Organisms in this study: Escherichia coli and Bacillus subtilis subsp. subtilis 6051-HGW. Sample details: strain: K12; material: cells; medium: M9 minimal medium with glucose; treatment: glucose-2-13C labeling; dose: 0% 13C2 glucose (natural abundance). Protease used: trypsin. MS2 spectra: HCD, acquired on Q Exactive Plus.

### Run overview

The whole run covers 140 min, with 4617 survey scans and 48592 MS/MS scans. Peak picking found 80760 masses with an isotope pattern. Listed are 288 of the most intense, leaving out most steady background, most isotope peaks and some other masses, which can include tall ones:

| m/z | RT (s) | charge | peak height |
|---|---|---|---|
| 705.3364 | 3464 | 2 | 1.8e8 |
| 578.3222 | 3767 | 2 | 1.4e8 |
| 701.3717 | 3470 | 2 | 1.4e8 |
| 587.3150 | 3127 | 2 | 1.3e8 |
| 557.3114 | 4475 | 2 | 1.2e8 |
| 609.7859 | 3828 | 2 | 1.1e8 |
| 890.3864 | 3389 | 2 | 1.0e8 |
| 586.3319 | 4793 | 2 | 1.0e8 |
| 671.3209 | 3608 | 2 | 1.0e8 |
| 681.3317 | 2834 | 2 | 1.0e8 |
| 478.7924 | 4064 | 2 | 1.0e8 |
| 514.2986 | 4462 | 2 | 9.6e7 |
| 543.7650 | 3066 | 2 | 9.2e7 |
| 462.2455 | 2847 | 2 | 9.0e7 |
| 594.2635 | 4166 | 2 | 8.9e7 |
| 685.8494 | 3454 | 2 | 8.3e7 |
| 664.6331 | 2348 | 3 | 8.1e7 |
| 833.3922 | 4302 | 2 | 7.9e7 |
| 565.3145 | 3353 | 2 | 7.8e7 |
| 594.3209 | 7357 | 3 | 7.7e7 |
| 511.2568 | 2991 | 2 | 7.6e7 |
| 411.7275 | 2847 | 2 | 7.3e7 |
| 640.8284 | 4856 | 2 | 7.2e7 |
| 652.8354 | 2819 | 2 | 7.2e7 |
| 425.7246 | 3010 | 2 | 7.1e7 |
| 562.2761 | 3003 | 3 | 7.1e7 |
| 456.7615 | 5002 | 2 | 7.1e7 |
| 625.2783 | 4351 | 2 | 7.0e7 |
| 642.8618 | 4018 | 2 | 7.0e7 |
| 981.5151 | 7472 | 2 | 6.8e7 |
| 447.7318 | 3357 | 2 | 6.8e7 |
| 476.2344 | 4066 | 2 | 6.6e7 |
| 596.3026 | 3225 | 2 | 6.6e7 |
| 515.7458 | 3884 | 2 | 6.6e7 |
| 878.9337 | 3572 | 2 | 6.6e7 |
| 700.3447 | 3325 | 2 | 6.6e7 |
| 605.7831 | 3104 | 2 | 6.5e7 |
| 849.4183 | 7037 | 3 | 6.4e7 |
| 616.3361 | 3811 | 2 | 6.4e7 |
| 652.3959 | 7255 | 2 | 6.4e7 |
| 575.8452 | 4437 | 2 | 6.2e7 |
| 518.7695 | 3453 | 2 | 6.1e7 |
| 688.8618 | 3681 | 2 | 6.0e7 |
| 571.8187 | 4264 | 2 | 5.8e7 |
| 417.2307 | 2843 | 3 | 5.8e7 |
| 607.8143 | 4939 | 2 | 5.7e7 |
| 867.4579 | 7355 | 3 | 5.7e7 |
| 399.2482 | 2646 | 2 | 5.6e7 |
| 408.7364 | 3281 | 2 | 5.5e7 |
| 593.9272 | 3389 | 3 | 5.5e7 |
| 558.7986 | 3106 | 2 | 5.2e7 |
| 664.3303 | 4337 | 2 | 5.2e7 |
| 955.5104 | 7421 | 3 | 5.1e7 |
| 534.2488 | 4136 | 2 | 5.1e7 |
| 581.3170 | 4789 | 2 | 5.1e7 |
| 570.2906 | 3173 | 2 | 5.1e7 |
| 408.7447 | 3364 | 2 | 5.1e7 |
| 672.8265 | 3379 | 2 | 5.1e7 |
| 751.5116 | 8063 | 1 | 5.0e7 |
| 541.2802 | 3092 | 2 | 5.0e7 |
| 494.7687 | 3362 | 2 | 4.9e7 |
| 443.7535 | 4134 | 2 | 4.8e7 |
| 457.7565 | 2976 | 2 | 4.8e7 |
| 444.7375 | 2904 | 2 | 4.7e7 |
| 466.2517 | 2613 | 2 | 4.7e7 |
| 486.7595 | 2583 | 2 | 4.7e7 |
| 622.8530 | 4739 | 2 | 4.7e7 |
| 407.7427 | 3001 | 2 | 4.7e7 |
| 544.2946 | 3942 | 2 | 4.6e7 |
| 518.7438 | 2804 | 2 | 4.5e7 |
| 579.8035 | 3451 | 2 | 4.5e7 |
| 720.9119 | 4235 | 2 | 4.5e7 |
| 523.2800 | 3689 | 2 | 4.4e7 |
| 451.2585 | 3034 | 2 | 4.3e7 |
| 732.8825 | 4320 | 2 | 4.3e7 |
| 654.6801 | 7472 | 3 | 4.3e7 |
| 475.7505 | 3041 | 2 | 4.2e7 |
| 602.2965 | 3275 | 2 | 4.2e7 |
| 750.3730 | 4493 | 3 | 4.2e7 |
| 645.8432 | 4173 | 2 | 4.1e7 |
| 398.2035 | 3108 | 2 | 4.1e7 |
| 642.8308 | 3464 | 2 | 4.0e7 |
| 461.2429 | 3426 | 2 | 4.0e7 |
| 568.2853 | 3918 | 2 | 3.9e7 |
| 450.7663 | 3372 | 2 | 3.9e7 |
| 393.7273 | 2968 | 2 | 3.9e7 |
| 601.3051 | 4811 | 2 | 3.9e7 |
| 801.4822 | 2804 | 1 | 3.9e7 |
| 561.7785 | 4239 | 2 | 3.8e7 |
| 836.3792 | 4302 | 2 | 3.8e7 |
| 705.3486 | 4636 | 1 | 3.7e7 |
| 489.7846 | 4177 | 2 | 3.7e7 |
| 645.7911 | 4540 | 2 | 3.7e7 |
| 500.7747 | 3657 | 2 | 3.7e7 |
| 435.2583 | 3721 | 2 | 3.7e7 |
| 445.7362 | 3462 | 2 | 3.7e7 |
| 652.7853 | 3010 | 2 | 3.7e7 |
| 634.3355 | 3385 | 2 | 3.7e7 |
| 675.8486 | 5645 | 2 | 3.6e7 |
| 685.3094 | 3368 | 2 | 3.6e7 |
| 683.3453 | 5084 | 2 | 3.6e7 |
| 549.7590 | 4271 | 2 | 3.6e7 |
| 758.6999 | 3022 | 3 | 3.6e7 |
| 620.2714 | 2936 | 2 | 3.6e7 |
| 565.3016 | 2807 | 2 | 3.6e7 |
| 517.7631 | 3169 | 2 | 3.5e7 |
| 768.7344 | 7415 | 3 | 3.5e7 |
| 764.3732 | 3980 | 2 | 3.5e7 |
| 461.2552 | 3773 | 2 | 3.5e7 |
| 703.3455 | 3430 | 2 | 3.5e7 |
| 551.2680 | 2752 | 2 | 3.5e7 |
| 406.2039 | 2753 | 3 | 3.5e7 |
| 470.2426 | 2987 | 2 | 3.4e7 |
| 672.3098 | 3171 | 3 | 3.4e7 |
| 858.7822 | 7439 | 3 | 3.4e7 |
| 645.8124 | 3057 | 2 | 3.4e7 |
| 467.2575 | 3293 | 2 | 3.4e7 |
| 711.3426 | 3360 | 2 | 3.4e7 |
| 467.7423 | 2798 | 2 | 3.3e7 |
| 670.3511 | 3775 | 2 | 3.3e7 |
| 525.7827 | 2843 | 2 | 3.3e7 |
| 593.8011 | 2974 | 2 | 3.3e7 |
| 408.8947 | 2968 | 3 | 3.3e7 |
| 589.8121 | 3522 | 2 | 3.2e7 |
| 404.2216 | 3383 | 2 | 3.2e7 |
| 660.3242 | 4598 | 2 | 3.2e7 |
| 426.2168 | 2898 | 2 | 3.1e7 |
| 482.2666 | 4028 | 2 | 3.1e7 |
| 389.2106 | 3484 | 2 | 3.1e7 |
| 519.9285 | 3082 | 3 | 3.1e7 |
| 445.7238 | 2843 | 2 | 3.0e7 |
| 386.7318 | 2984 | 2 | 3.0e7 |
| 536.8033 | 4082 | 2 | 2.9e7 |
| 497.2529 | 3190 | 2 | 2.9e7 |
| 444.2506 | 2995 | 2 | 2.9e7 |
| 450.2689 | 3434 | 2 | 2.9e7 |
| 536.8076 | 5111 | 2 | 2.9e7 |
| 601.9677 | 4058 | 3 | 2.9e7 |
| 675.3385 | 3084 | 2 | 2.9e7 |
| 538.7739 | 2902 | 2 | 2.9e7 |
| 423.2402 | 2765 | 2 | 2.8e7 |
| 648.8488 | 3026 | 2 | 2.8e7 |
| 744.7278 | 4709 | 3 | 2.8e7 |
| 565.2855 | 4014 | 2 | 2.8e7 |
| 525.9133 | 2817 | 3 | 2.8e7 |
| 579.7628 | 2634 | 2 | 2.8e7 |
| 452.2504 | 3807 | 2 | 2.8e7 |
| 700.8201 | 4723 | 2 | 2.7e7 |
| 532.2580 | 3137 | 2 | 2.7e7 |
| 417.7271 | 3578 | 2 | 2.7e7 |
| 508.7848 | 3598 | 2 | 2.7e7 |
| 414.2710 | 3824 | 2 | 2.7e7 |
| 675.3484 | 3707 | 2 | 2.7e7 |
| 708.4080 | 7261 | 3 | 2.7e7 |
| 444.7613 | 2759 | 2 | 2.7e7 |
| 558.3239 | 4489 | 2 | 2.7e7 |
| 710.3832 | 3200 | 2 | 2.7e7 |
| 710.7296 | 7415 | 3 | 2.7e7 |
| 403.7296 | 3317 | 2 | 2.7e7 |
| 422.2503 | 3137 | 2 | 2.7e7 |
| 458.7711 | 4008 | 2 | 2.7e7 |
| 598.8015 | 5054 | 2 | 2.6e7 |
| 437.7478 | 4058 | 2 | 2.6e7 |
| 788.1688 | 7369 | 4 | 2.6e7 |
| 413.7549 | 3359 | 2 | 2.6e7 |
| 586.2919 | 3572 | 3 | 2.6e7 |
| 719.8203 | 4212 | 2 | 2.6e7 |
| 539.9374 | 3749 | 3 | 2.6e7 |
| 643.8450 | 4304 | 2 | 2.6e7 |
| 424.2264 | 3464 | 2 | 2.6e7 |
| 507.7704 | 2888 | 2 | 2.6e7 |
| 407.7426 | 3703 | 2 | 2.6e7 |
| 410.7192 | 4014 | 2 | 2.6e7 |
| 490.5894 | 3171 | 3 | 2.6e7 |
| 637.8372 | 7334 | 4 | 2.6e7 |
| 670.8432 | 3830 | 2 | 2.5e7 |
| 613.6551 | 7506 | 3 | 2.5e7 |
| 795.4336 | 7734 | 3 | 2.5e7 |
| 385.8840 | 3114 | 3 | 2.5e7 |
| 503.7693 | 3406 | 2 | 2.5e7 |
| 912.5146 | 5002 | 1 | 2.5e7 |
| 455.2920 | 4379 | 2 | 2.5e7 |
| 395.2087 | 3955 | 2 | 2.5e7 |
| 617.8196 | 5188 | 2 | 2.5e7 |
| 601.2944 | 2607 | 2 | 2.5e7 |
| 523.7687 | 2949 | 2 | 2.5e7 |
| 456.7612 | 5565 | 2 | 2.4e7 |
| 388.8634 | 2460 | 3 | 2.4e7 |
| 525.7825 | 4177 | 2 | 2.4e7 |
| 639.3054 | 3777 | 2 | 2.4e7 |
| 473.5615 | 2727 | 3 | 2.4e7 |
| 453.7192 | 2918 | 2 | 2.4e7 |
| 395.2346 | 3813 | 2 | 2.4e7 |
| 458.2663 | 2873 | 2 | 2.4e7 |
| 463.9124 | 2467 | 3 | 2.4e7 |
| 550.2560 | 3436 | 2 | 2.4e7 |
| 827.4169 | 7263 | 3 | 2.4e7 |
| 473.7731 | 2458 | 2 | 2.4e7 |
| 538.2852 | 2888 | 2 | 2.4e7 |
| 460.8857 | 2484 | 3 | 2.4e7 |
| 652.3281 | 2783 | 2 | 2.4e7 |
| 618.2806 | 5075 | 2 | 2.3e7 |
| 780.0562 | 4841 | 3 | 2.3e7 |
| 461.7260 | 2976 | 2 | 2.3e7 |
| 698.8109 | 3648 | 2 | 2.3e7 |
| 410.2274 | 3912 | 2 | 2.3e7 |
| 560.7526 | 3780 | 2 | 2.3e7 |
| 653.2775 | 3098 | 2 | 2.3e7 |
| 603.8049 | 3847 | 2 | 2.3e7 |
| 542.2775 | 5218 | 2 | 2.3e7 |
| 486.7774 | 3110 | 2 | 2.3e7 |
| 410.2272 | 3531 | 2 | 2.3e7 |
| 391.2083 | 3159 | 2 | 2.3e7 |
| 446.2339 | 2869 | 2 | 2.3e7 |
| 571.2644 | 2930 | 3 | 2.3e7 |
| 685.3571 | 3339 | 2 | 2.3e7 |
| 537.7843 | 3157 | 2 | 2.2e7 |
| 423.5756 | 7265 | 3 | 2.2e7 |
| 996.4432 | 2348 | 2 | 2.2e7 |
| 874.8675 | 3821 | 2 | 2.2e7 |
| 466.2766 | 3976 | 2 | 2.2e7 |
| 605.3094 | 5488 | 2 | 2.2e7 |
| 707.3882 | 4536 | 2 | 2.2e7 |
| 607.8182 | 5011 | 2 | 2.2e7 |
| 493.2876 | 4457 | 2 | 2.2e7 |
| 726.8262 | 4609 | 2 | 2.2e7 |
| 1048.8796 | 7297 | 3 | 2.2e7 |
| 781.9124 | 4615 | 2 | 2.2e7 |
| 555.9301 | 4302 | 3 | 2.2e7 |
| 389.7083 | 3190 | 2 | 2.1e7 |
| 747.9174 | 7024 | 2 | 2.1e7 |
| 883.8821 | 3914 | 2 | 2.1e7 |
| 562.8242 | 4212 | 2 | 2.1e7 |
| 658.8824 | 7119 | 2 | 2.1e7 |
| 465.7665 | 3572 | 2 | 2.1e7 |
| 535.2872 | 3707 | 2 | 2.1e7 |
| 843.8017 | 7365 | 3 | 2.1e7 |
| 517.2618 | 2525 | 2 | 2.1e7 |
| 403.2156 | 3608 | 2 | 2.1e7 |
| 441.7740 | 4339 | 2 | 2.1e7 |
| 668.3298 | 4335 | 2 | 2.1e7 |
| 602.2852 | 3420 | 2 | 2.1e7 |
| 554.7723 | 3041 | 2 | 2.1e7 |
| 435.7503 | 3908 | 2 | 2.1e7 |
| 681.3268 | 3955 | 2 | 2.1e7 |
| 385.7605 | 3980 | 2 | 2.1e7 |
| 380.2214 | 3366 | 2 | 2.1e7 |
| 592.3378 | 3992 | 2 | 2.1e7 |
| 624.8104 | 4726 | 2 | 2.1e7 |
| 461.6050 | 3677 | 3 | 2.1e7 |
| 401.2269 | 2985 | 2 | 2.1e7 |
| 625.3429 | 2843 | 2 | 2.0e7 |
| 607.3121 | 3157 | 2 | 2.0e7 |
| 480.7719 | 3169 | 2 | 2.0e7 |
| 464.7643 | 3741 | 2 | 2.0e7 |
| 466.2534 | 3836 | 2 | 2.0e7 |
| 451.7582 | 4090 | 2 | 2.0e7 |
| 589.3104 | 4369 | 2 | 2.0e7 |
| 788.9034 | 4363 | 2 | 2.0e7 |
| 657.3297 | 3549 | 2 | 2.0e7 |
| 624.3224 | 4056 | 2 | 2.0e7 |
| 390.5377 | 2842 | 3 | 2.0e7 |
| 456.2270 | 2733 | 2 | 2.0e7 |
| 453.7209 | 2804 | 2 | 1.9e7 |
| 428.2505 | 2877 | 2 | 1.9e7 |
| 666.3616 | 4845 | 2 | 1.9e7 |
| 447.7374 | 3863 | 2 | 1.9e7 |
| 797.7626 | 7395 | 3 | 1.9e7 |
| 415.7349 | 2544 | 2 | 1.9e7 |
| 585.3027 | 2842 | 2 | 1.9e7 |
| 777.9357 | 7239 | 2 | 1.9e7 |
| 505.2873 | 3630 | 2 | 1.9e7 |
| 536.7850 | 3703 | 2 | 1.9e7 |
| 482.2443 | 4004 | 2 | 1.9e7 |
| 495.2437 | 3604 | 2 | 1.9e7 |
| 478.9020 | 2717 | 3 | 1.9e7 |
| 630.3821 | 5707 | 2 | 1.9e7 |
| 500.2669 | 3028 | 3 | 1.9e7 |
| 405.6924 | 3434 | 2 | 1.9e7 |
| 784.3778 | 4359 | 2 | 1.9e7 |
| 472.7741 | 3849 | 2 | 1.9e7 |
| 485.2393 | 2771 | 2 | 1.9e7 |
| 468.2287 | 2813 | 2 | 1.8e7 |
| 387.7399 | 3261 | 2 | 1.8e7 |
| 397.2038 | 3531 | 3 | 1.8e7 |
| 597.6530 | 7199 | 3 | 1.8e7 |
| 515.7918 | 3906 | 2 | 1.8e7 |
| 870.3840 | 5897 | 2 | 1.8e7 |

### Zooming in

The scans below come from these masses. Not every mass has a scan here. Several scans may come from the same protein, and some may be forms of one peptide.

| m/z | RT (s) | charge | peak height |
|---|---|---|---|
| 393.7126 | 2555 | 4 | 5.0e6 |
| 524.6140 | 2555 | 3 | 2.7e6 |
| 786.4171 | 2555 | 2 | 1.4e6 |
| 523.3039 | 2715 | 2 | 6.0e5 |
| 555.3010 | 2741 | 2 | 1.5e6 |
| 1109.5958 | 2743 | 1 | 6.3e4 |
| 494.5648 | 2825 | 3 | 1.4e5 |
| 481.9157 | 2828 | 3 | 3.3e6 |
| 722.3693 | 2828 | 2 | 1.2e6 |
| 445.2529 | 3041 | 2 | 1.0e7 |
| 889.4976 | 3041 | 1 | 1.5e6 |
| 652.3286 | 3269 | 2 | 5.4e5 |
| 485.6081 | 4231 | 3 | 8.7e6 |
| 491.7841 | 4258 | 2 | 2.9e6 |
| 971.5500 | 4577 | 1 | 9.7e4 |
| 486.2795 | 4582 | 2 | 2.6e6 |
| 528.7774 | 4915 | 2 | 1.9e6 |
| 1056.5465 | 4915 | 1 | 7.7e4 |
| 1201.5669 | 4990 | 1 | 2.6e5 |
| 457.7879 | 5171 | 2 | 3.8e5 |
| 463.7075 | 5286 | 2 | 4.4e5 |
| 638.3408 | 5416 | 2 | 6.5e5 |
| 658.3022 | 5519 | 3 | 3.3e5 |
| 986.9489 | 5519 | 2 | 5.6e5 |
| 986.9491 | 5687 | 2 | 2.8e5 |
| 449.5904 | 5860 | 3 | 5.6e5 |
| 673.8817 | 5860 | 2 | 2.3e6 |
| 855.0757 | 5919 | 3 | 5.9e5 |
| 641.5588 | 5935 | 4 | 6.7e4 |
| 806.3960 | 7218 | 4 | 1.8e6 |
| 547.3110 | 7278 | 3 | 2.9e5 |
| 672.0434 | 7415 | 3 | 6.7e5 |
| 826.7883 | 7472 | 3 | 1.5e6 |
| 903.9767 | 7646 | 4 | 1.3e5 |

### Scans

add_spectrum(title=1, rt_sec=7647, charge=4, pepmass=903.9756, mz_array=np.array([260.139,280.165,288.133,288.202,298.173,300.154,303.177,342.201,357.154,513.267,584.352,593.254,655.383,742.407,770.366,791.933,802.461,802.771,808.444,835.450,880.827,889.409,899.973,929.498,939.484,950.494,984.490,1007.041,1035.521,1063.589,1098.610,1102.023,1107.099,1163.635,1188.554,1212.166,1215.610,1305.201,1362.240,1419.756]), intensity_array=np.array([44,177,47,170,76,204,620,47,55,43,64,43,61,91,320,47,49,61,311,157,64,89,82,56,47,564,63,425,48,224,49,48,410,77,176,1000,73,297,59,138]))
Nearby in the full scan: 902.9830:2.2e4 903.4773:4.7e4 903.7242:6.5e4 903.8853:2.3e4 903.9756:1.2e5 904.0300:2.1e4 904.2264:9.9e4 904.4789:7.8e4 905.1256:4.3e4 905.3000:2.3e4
Leading candidate: WTSQSALDLGEPLSLITESVFARYISSLKDQR selected as M+2 - 90%
Source protein: 6-phosphogluconate dehydrogenase, decarboxylating (gnd, P00350)
Peak annotations: a2 260.139; internal PLS-H2O 280.165; b2 288.133; internal PLS 298.173; internal ALD 300.154; y2 303.177; internal LDL 342.201; b3-H2O 357.154; y12^2 742.407; y13^2 791.933; y21^3 808.444; y14^2 835.450; b8 889.409; y15^2 899.973; y8-NH3 929.498; y16^2 950.494; b9-H2O 984.490; y17^2 1007.041; y18^2 1063.589; y19^2 1107.099; y20^2 1163.635; b11 1188.554; y21^2 1212.166; y23^2 1305.201

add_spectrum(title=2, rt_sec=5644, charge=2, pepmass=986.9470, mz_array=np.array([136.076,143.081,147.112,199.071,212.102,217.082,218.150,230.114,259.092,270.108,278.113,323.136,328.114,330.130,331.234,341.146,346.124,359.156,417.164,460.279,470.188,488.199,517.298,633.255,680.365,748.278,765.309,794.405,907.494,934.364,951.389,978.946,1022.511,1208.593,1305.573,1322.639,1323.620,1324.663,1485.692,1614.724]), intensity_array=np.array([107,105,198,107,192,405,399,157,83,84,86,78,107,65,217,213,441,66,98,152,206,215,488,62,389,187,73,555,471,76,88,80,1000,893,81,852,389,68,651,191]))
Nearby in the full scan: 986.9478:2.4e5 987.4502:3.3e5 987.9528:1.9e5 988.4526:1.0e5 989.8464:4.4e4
Leading candidate: AASEEYNWDLNYGEIAK - 99%
Source protein: 6-phosphogluconate dehydrogenase, decarboxylating (gnd, P00350)
Peak annotations: Imm-Y 136.076; b2 143.081; y1 147.112; internal SE-H2O 199.071; b3-H2O 212.102; internal SE 217.082; y2 218.150; b3 230.114; internal EE 259.092; internal YN 278.113; internal SEE-H2O 328.114; y3 331.234; b4-H2O 341.146; internal SEE 346.124; b4 359.156; internal ASEE 417.164; y4 460.279; b5-H2O 470.188; b5 488.199; y5 517.298; b6-H2O 633.255; y6 680.365; b7-NH3 748.278; b7 765.309; y7 794.405; y8 907.494; b8-NH3 934.364; b8 951.389; y9 1022.511; y10 1208.593; y11 1322.639; y12 1485.692; y13 1614.724

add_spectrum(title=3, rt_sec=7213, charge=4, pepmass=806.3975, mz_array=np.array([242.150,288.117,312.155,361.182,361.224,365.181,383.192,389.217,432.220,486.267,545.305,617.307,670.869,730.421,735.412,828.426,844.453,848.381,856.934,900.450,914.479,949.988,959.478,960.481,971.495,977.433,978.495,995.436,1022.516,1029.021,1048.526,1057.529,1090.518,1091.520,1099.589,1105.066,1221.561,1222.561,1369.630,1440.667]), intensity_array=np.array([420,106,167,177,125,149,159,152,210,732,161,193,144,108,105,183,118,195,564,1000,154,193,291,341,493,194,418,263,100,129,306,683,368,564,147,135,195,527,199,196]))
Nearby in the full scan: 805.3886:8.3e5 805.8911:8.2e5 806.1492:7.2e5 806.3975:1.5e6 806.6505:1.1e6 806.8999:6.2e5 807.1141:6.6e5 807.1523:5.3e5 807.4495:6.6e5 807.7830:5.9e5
Leading candidate: ELSAEGFNFIGTGVSGGEEGALKGPSIMPGGQK selected as M+1 - 99%
Source protein: 6-phosphogluconate dehydrogenase, decarboxylating (gnd, P00350)
Peak annotations: internal GAL 242.150; internal SAE 288.117; b3-H2O 312.155; b4-H2O 383.192; y4 389.217; y5 486.267; y6 617.307; y14^2 670.869; y17^2 828.426; b8 848.381; y18^2 856.934; y19^2 900.450; y9 914.479; y20^2 949.988; y10 971.495; b9-H2O 977.433; y21^2 978.495; b9 995.436; y22^2 1029.021; y23-H2O^2 1048.526; y23^2 1057.529; b10-H2O 1090.518; b10-H2O+i 1091.520; y11 1099.589; y24-H2O^2 1105.066

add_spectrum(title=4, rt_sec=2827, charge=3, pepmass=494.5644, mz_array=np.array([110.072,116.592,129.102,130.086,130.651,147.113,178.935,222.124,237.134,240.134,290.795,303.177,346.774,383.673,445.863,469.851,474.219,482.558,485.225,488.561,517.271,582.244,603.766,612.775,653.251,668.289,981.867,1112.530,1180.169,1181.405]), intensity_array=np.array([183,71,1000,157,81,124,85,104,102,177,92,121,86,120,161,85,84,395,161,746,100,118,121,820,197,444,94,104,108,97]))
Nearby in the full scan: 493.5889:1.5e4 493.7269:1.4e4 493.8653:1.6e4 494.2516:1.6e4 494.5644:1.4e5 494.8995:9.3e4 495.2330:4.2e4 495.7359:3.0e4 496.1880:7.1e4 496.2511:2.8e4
Leading candidate: EKTEEVIAENPGK and a calcium ion in place of two protons (+37.947 Da), position not fixed by the fragments - 40%; else KETYVYSYDADK - 10%
Source protein: 6-phosphogluconate dehydrogenase, decarboxylating (gnd, P00350), if the peptide is right
Peak annotations, assuming the first: y1-H2O 129.102; y1-NH3 130.086; y1 147.113; b2-H2O 240.134; y7^2 383.673; prec-H2O^3 488.561; b10-H2O^2 582.244; y11-H2O^2 603.766; y11^2 612.775; y6 653.251; b12^2 668.289

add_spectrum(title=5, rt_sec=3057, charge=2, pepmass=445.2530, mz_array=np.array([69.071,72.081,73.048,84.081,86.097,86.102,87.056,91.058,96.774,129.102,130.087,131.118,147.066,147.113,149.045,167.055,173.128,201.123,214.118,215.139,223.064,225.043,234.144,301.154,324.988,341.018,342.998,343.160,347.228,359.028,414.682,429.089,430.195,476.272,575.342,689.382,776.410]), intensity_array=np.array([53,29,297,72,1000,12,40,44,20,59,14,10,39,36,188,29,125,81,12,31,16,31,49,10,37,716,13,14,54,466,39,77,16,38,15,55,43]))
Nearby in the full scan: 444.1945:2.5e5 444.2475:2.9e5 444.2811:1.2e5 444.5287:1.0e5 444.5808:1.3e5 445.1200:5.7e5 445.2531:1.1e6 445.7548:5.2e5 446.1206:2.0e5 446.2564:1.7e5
Leading candidate: ISNVELSK - 99%
Source protein: Leucine-responsive regulatory protein (lrp, P0ACJ2)
Peak annotations: Imm-V 72.081; Imm-K-NH3 84.081; Imm-L/I 86.097; Imm-N 87.056; y1-H2O 129.102; y1-NH3 130.087; y1 147.113; a2 173.128; b2 201.123; y2 234.144; internal NVE 343.160; y3 347.228; internal SNVE 430.195; y4 476.272; y5 575.342; y6 689.382; y7 776.410

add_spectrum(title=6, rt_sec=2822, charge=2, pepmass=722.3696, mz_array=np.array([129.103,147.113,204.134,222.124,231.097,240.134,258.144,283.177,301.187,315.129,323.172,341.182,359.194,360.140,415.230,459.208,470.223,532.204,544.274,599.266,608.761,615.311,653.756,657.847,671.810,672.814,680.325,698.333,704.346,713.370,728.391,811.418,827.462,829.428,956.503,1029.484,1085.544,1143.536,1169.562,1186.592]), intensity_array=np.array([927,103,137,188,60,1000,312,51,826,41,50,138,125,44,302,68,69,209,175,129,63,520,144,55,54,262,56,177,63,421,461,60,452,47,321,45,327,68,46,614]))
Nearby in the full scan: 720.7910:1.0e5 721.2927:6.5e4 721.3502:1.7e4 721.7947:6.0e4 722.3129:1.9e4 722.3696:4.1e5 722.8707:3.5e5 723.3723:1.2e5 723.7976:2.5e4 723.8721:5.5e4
Leading candidate: EKTEEVIAENPGK - 99%
Source protein: 6-phosphogluconate dehydrogenase, decarboxylating (gnd, P00350)
Peak annotations: y1-H2O 129.103; y1 147.113; y2 204.134; internal TE 231.097; b2-H2O 240.134; b2 258.144; y3-H2O 283.177; y3 301.187; internal AEN 315.129; b3-H2O 341.182; b3 359.194; internal TEE 360.140; y4 415.230; internal TEEV 459.208; b4-H2O 470.223; y5 544.274; b5-H2O 599.266; y6 615.311; y12^2 657.847; b6-H2O 698.333; prec-H2O^2 713.370; y7 728.391; b7-H2O 811.418; y8 827.462; b7 829.428; y9 956.503; y10 1085.544; y11-NH3 1169.562; y11 1186.592

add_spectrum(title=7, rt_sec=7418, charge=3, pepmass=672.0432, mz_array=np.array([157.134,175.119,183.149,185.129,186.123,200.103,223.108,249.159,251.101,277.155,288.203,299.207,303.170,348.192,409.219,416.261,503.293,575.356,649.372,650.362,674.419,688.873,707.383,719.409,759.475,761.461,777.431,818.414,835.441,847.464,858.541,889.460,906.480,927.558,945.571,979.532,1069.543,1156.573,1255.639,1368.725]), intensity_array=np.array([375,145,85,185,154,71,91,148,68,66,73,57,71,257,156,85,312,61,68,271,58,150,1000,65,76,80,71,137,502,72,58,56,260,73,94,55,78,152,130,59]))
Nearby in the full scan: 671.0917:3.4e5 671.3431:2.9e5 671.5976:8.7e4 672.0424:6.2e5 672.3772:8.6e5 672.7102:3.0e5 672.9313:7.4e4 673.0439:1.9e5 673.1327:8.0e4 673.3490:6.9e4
Leading candidate: ALYLGKIVSYAQGFSQLR - 99%
Source protein: 6-phosphogluconate dehydrogenase, decarboxylating (gnd, P00350)
Peak annotations: a2 157.134; y1 175.119; b2 185.129; internal GK 186.123; internal AQ 200.103; internal SY-CO 223.108; internal LY-CO 249.159; internal SY 251.101; internal LY 277.155; y2 288.203; internal LGK 299.207; b3 348.192; y7-H2O^2 409.219; y3 416.261; y4 503.293; y5 650.362; y6 707.383; b7 759.475; y14^2 777.431; y7-NH3 818.414; y7 835.441; b8 858.541; y8-NH3 889.460; y8 906.480; b9-H2O 927.558; b9 945.571; y9 1069.543; y10 1156.573; y11 1255.639; y12 1368.725

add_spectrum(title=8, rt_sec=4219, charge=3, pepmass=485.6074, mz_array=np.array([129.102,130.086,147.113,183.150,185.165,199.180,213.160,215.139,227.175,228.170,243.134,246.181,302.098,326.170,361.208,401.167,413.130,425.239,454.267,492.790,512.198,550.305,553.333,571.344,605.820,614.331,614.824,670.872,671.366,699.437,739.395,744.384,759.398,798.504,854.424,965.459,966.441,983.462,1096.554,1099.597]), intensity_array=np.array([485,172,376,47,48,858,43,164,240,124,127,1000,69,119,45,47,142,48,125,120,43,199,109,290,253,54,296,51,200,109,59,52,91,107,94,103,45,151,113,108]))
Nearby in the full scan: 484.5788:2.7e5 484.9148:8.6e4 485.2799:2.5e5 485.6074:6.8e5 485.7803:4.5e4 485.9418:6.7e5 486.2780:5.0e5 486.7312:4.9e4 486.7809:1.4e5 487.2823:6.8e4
Leading candidate: LIFNYISMLNVK - 75%
Source protein: ATP-binding protein (conE, A0AAX3RKF4, Bacillus subtilis), if the peptide is right
Peak annotations: y1-H2O 129.102; y1-NH3 130.086; y1 147.113; a2 199.180; b2 227.175; y2-H2O 228.170; y2 246.181; y10-H2O^2 605.820; y10^2 614.824; y11^2 671.366

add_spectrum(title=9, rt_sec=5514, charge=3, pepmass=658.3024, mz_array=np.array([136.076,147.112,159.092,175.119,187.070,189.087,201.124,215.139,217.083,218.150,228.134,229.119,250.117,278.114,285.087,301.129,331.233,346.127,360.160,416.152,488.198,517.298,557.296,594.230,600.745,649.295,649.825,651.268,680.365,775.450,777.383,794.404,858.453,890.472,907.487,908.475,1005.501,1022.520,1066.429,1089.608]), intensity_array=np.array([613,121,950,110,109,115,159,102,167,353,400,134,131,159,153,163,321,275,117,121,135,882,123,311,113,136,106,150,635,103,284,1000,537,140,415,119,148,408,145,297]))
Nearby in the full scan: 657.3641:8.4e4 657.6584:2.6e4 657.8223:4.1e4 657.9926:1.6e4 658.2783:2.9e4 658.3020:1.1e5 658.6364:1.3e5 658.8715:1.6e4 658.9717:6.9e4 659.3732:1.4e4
The same neutral mass as scan 2, at another charge, but 2 min earlier. The peaks in common include scan 2's y1, y2, y3, y5, y6, y7, y8 and y9.
Leading candidate: AASEEYNWDLNYGEIAK - 99%
Source protein: 6-phosphogluconate dehydrogenase, decarboxylating (gnd, P00350)
Peak annotations: Imm-Y 136.076; y1 147.112; Imm-W 159.092; internal GE 187.070; internal SE-CO 189.087; y2-NH3 201.124; internal SE 217.083; y2 218.150; internal LN 228.134; internal DL 229.119; internal YN-CO 250.117; internal YN 278.114; internal NW 301.129; y3 331.233; internal SEE 346.127; b5 488.198; y5 517.298; b6 651.268; y6 680.365; y7-NH3 777.383; y7 794.404; y8-NH3 890.472; y8 907.487; y9 1022.520

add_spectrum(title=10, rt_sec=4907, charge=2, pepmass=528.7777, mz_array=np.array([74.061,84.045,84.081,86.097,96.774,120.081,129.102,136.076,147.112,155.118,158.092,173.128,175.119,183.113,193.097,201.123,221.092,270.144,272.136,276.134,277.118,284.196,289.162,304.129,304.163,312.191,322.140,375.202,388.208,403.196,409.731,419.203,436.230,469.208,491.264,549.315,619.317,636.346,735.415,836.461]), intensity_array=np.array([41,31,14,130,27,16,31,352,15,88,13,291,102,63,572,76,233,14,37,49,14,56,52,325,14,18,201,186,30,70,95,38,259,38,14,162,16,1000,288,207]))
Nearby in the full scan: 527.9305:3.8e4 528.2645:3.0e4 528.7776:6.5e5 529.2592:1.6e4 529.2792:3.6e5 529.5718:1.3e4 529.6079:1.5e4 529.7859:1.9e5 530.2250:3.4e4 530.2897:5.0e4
Leading candidate: GYTVSIFNR - 99%
Source protein: 6-phosphogluconate dehydrogenase, decarboxylating (gnd, P00350)
Peak annotations: Imm-T 74.061; Imm-L/I 86.097; Imm-F 120.081; Imm-Y 136.076; y1-NH3 158.092; internal TV-CO 173.128; y1 175.119; internal TV-H2O 183.113; a2 193.097; internal TV 201.123; b2 221.092; y2-NH3 272.136; y2 289.162; b3-H2O 304.129; b3 322.140; internal IFN 375.202; b4-H2O 403.196; y7-H2O^2 409.731; y3-NH3 419.203; y3 436.230; y8-H2O^2 491.264; y4 549.315; y5-NH3 619.317; y5 636.346; y6 735.415; y7 836.461

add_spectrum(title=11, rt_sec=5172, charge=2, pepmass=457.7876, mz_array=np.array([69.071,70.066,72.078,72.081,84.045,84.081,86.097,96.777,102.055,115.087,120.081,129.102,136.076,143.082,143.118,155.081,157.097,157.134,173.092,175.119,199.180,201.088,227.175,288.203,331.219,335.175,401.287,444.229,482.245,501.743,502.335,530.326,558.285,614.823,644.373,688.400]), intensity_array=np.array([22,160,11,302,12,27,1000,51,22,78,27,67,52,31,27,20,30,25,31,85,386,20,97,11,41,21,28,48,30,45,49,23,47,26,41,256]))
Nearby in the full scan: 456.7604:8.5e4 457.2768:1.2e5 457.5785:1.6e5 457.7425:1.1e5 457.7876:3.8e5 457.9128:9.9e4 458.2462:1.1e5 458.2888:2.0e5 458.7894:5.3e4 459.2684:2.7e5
Leading candidate: LLGETLLR - 99%
Source protein: Leucine-responsive regulatory protein (lrp, P0ACJ2)
Peak annotations: Imm-E-H2O 84.045; Imm-L/I 86.097; Imm-E 102.055; y1 175.119; a2 199.180; b2 227.175; y2 288.203; y3 401.287; y4 502.335; y6 688.400

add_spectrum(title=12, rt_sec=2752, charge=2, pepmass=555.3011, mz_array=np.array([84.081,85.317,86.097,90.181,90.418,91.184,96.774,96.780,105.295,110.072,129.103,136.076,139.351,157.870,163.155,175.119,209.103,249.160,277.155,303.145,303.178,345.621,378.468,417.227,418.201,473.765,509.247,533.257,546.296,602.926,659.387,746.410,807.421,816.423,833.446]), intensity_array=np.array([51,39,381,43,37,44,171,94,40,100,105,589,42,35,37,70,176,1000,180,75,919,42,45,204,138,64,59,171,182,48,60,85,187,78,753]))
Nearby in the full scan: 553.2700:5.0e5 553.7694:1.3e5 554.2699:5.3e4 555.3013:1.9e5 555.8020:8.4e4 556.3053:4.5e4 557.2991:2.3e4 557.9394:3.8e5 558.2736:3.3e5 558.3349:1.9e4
Leading candidate: YISSLKDQR - 99%
Source protein: 6-phosphogluconate dehydrogenase, decarboxylating (gnd, P00350)
Peak annotations: Imm-K-NH3 84.081; Imm-L/I 86.097; Imm-Y 136.076; y1 175.119; a2 249.160; b2 277.155; y2 303.178; y7^2 417.227; y3 418.201; y8^2 473.765; y4 546.296; y5 659.387; y6 746.410; b7 807.421; y7-NH3 816.423; y7 833.446

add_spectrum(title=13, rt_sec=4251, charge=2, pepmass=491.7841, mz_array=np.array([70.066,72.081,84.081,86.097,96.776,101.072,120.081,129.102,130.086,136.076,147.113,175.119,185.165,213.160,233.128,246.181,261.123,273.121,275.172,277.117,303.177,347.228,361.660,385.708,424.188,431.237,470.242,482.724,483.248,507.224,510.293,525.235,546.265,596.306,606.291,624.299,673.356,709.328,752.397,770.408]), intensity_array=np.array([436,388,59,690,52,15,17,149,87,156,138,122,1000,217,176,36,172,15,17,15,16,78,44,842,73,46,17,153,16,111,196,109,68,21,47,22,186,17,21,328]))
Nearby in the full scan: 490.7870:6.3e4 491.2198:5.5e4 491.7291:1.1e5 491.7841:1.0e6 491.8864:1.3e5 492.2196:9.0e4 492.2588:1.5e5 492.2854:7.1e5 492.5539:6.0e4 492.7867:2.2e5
Leading candidate: LVPYYTVK - 99%
Source protein: 6-phosphogluconate dehydrogenase, decarboxylating (gnd, P00350)
Peak annotations: Imm-P 70.066; Imm-V 72.081; Imm-K-NH3 84.081; Imm-L/I 86.097; y1-H2O 129.102; y1-NH3 130.086; Imm-Y 136.076; y1 147.113; a2 185.165; b2 213.160; internal PY-CO 233.128; y2 246.181; internal PY 261.123; y3 347.228; y6^2 385.708; internal PYY 424.188; y4 510.293; internal PYYT 525.235; internal PYYTV 624.299; y5 673.356; y6-H2O 752.397; y6 770.408

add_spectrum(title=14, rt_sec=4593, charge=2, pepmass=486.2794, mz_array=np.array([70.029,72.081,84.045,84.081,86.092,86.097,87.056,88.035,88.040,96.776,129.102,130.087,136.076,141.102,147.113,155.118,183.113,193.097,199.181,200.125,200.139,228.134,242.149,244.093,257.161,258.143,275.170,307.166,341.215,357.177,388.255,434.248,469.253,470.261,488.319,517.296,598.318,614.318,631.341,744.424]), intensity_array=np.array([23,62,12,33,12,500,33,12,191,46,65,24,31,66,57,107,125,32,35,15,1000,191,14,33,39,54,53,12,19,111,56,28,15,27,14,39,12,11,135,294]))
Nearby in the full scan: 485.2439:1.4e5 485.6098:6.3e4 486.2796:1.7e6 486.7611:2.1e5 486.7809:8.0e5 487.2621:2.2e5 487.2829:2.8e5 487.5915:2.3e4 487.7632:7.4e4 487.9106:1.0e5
Leading candidate: NILNELQK - 99%
Source protein: Leucine-responsive regulatory protein (lrp, P0ACJ2)
Peak annotations: Imm-E-H2O 84.045; Imm-K-NH3 84.081; Imm-L/I 86.097; a1 87.056; y1-H2O 129.102; y1-NH3 130.087; y1 147.113; a2 200.139; b2 228.134; internal LQ 242.149; internal NE 244.093; y2-H2O 257.161; y2-NH3 258.143; y2 275.170; y5-H2O^2 307.166; b3 341.215; internal LNE 357.177; y3 388.255; internal ILNE 470.261; y4 517.296; y5-NH3 614.318; y5 631.341; y6 744.424

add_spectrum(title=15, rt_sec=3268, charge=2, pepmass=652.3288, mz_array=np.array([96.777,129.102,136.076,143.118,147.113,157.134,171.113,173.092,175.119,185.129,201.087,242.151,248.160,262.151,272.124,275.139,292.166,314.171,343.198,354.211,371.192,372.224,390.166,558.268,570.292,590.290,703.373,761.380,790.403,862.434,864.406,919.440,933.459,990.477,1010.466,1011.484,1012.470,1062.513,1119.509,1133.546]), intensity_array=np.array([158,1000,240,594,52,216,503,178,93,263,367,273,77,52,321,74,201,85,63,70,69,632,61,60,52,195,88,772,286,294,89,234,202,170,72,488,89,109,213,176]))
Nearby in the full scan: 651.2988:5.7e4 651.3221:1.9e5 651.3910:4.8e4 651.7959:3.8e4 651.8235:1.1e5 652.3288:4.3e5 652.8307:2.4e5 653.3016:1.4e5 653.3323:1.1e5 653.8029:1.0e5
Leading candidate: IAEAESLQAESR - 99%
Source protein: Prophage integrase IntF (intF, P71298)
Peak annotations: a2 157.134; y1 175.119; b2 185.129; y2 262.151; internal AEA 272.124; b3 314.171; y5 590.290; y6 703.373; y7 790.403; y8 919.440; y9 990.477
Likely co-fragmented peptide: AVAEATPYEPAGK [z=2] - y1 147.113; b2 171.113; b3 242.151; b4 371.192; y4 372.224; y7 761.380; y8 862.434; y10 1062.513; y11 1133.546

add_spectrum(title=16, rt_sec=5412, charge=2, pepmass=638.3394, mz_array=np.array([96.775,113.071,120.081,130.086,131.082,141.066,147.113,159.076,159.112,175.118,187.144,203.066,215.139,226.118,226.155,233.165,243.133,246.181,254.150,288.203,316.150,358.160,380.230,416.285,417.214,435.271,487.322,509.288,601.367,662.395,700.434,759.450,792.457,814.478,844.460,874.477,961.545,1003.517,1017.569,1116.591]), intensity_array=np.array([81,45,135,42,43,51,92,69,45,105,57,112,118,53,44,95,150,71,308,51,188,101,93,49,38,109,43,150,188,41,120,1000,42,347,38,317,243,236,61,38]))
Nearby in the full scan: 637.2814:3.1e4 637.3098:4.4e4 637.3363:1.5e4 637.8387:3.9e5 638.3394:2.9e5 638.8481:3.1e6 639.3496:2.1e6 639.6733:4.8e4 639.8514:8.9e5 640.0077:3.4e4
Leading candidate: GTLEDPNLFIR selected as M+1 - 90%
Source protein: Chaperone protein HtpG (htpG, P0A6Z5)
Peak annotations: Imm-F 120.081; a2 131.082; b2-H2O 141.066; b2 159.076; y1 175.118; internal TL-CO 187.144; internal TL 215.139; internal LE 243.133; b3-H2O 254.150; y2 288.203; internal LED 358.160; y6^2 380.230; y3 435.271; y5 662.395; y6 759.450; y7 874.477; y8 1003.517
Likely co-fragmented peptide: SDLFNVNAGIVK [z=2] - y1 147.113; b2 203.066; y2 246.181; b3 316.150; y4 416.285; y5 487.322; y6 601.367; y7 700.434; y8 814.478; y9 961.545

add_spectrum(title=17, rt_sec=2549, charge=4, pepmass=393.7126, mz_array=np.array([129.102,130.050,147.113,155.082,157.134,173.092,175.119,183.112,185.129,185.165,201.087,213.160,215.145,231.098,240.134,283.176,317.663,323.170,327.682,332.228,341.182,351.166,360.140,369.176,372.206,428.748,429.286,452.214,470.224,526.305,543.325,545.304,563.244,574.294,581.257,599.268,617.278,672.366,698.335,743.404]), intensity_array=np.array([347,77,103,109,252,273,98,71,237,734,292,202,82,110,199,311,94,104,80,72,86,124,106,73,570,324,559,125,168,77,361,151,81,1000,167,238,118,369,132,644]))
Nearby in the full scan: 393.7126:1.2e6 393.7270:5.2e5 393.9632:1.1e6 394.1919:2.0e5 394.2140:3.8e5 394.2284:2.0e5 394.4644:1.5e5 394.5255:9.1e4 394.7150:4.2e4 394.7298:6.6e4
Relative to scan 6, this peptide measures about 128.10 Da heavier. The peaks in common include scan 6's y1. Moved by the same mass: scan 6's y2 to 332.228 (y3 here), y3 to 429.286 (y4 here), y4 to 543.325 (y5 here), y5 to 672.366 (y6 here), y6 to 743.404 (y7 here).
Leading candidate: EKTEEVIAENPGKK - 99%
Source protein: 6-phosphogluconate dehydrogenase, decarboxylating (gnd, P00350)
Peak annotations: y1-H2O 129.102; y1 147.113; internal PG 155.082; internal IA-CO 157.134; internal AE-CO 173.092; internal IA 185.129; internal VI-CO 185.165; internal AE 201.087; internal VI 213.160; y4^2 215.145; internal TE 231.098; b2-H2O 240.134; internal PGK 283.176; y6-H2O^2 327.682; y3 332.228; b3-H2O 341.182; internal TEE 360.140; y7^2 372.206; y8^2 428.748; y4 429.286; b4-H2O 470.224; y5 543.325; b5-H2O 599.268; b5 617.278; y6 672.366; b6-H2O 698.335; y7 743.404

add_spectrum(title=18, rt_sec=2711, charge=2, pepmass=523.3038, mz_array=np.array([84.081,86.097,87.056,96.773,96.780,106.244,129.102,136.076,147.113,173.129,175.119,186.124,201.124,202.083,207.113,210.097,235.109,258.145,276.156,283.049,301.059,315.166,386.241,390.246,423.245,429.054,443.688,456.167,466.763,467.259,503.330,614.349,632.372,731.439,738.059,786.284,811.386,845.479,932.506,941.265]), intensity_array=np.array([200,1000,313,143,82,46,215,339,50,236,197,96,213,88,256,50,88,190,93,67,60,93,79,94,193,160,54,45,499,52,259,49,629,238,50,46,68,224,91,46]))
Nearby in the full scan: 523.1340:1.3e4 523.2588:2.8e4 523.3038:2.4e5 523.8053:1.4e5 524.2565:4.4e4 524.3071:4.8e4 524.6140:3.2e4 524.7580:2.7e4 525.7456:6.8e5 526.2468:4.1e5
Relative to scan 5, the neutral mass is about 156.10 Da heavier. The peaks in common include scan 5's b2. Shifted by that mass: that scan's y2 to 390.246 (y3 here), y3 to 503.330 (y4 here), y4 to 632.372 (y5 here), y5 to 731.439 (y6 here), y6 to 845.479 (y7 here).
Leading candidate: ISNVELSKR - 99%
Source protein: Leucine-responsive regulatory protein (lrp, P0ACJ2)
Peak annotations: Imm-K-NH3 84.081; Imm-L/I 86.097; Imm-N 87.056; a2 173.129; y1 175.119; b2 201.124; internal SN 202.083; b3 315.166; y3 390.246; y7^2 423.245; y8^2 466.763; y4 503.330; y5 632.372; y6 731.439; y7 845.479

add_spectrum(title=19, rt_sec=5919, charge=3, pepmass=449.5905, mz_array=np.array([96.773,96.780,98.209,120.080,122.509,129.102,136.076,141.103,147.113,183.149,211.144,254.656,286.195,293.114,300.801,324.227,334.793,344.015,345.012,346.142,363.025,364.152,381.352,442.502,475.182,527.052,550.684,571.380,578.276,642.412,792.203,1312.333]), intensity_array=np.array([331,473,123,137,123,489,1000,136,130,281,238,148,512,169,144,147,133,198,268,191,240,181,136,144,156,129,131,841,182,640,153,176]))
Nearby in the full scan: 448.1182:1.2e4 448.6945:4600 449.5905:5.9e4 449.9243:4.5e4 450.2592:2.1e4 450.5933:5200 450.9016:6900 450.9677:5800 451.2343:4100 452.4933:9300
Leading candidate: EAYELVAPILTK - 90%
Source protein: 6-phosphogluconate dehydrogenase, decarboxylating (gnd, P00350)
Peak annotations: y1-H2O 129.102; Imm-Y 136.076; y1 147.113; internal PI-CO 183.149; internal PI 211.144; y5^2 286.195; internal YE 293.114; internal PIL 324.227; b3-H2O 346.142; b3 364.152; b4-H2O 475.182; y5 571.380; y6 642.412

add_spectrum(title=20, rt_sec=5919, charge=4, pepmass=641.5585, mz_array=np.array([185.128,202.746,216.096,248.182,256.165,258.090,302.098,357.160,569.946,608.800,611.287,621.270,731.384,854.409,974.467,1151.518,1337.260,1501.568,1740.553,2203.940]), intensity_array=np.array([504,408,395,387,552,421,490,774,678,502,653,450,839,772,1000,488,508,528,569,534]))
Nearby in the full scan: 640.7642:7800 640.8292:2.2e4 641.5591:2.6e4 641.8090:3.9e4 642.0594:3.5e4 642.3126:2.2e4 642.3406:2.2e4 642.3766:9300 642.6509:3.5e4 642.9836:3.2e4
Leading candidate: IAAVAEDGEPC[+57.0215]VTYIGADGAGHYVK - 60%
Source protein: 6-phosphogluconate dehydrogenase, decarboxylating (gnd, P00350), if the peptide is right
Peak annotations: b2 185.128; b3 256.165; internal EDG 302.098; internal PC[+57.0215]V 357.160; y16^3 569.946; internal PC[+57.0215]VTY 621.270; y7 731.384; y16^2 854.409; y10 974.467

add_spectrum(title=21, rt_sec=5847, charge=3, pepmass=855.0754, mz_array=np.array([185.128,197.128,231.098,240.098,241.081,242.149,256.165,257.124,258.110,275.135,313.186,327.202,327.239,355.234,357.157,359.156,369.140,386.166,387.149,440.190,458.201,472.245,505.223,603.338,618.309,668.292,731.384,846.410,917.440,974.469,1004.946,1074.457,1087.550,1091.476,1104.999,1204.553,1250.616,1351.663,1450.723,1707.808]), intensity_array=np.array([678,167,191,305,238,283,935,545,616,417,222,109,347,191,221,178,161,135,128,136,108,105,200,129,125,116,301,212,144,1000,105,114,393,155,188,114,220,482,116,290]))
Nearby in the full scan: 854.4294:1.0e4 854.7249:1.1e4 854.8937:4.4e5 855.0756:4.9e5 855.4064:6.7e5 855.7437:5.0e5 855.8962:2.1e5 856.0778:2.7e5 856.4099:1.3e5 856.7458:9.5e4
Leading candidate: IAAVAEDGEPC[+57.0215]VTYIGADGAGHYVK - 99%
Source protein: 6-phosphogluconate dehydrogenase, decarboxylating (gnd, P00350)
Peak annotations: b2 185.128; internal AAV 242.149; b3 256.165; internal AAVA 313.186; a4 327.239; b4 355.234; internal PC[+57.0215]V 357.157; y7 731.384; y8 846.410; y9 917.440; y10 974.469; y11 1087.550; y21^2 1104.999; y12 1250.616; y13 1351.663; y14 1450.723; y16 1707.808

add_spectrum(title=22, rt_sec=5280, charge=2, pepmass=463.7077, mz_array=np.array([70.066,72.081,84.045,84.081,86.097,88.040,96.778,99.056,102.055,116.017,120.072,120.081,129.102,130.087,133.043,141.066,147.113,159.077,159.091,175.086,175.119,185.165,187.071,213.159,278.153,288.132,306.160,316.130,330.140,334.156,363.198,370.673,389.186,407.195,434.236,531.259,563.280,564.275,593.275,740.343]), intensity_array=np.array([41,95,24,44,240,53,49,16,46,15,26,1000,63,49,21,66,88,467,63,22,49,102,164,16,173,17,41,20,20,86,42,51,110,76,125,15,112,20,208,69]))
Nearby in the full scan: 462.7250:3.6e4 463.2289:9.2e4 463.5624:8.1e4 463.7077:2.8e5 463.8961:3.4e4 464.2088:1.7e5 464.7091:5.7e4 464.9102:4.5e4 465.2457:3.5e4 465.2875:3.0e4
Leading candidate: DAFWEMK - 99%
Source protein: Cytochrome bo(3) ubiquinol oxidase subunit 1 (cyoB, P0ABJ0)
Peak annotations: Imm-E-H2O 84.045; Imm-K-NH3 84.081; a1 88.040; Imm-E 102.055; Imm-F 120.081; y1-H2O 129.102; y1-NH3 130.087; y1 147.113; a2 159.077; Imm-W 159.091; b2 187.071; y2 278.153; y4-H2O^2 288.132; internal FW-CO 306.160; b3-H2O 316.130; internal FW 334.156; y5^2 370.673; y3-H2O 389.186; y3 407.195; y4 593.275; y5 740.343

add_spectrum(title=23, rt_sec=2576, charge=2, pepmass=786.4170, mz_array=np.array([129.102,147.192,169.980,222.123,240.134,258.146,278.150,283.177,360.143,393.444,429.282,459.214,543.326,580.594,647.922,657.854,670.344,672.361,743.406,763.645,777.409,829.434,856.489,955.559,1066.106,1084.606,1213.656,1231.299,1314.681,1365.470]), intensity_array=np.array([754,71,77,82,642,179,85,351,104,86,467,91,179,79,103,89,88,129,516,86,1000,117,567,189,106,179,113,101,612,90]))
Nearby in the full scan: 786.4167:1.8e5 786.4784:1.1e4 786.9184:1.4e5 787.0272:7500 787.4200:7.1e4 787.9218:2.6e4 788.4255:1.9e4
Same neutral mass as scan 17, at another charge and at about the same time. Shared peaks include that scan's y4, y5, y6 and y7.
Leading candidate: EKTEEVIAENPGKK - 99%
Source protein: 6-phosphogluconate dehydrogenase, decarboxylating (gnd, P00350)
Peak annotations: y1-H2O 129.102; b2-H2O 240.134; b2 258.146; internal PGK 283.177; internal TEE 360.143; y4 429.282; y5 543.326; y12^2 657.854; y6 672.361; y7 743.406; prec-H2O^2 777.409; b7 829.434; y8 856.489; y9 955.559; y10 1084.606; y11 1213.656; y12 1314.681

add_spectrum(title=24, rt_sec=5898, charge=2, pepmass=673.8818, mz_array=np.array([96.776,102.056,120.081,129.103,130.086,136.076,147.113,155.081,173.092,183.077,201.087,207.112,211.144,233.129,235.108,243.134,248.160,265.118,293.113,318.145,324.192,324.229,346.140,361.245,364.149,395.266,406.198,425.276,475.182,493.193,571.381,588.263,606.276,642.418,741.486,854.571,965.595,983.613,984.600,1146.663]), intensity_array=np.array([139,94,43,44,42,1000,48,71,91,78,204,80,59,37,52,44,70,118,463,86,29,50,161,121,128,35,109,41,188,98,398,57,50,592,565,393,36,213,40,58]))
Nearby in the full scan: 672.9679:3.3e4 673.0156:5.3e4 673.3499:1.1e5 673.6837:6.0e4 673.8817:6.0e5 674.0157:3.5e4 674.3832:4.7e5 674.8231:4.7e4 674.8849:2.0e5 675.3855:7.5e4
Same neutral mass as scan 19, in a different charge state and at about the same time. The peaks in common include scan 19's b3, y1, y5 and y6.
Leading candidate: EAYELVAPILTK - 99%
Source protein: 6-phosphogluconate dehydrogenase, decarboxylating (gnd, P00350)
Peak annotations: a1 102.056; y1-H2O 129.103; y1-NH3 130.086; Imm-Y 136.076; y1 147.113; a2 173.092; b2-H2O 183.077; b2 201.087; internal AY-CO 207.112; internal PI 211.144; internal AY 235.108; internal EL 243.134; y2 248.160; internal YE-CO 265.118; internal YE 293.113; internal PIL 324.229; b3-H2O 346.140; y3 361.245; b3 364.149; internal APIL 395.266; internal YEL 406.198; internal PILT 425.276; b4-H2O 475.182; b4 493.193; y5 571.381; b5-H2O 588.263; b5 606.276; y6 642.418; y7 741.486; y8 854.571; y9-H2O 965.595; y9 983.613

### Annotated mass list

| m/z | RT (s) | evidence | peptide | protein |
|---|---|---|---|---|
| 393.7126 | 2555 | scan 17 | EKTEEVIAENPGKK | gnd |
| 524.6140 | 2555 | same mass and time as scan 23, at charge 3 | EKTEEVIAENPGKK | gnd |
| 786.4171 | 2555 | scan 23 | EKTEEVIAENPGKK | gnd |
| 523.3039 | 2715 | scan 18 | ISNVELSKR | lrp |
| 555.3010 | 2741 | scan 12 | YISSLKDQR | gnd |
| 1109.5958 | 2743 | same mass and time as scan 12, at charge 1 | YISSLKDQR | gnd |
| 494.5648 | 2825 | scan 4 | EKTEEVIAENPGK, carrying a calcium ion in place of two protons (+37.947 Da) at an undetermined site (only a guess) | gnd, if the peptide is right |
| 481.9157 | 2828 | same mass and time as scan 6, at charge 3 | EKTEEVIAENPGK | gnd |
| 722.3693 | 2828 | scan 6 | EKTEEVIAENPGK | gnd |
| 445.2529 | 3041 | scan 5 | ISNVELSK | lrp |
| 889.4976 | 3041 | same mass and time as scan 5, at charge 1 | ISNVELSK | lrp |
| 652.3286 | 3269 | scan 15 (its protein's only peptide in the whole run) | IAEAESLQAESR | intF (rests on one peptide) |
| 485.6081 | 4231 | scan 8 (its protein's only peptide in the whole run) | LIFNYISMLNVK (uncertain) | conE, if the peptide is right (rests on one peptide) |
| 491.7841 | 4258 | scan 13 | LVPYYTVK | gnd |
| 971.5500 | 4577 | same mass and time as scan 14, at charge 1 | NILNELQK | lrp |
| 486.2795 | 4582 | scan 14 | NILNELQK | lrp |
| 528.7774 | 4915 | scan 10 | GYTVSIFNR | gnd |
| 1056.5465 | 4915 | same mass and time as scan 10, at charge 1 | GYTVSIFNR | gnd |
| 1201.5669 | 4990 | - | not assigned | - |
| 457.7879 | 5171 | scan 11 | LLGETLLR | lrp |
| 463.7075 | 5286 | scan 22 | DAFWEMK | cyoB |
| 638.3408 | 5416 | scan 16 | GTLEDPNLFIR selected as M+1 | htpG |
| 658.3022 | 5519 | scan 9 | AASEEYNWDLNYGEIAK | gnd |
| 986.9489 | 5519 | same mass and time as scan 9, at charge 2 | AASEEYNWDLNYGEIAK | gnd |
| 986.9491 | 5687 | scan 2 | AASEEYNWDLNYGEIAK | gnd |
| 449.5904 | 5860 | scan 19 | EAYELVAPILTK | gnd |
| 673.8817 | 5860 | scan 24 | EAYELVAPILTK | gnd |
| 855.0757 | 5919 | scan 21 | IAAVAEDGEPC[+57.0215]VTYIGADGAGHYVK | gnd |
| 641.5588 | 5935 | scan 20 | IAAVAEDGEPC[+57.0215]VTYIGADGAGHYVK (uncertain) | gnd, if the peptide is right |
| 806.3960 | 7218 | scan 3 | ELSAEGFNFIGTGVSGGEEGALKGPSIMPGGQK selected as M+1 | gnd |
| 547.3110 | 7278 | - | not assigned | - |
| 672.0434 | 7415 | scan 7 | ALYLGKIVSYAQGFSQLR | gnd |
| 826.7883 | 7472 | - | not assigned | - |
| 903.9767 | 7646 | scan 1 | WTSQSALDLGEPLSLITESVFARYISSLKDQR selected as M+2 | gnd |

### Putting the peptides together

- Scans 1, 2, 3, 6, 7, 9, 10, 12, 13, 17, 19, 21, 23 and 24: 11 peptides of 6-phosphogluconate dehydrogenase, decarboxylating (gnd, P00350). These scans cover residues 26-34, 37-58, 114-183, 265-296 and 324-358 of its 468 residues. Scans 4 and 20 may belong here too.
- Scans 5, 11, 14 and 18: 4 peptides of Leucine-responsive regulatory protein (lrp, P0ACJ2). These scans cover residues 18-25, 29-37 and 130-137 of its 164 residues.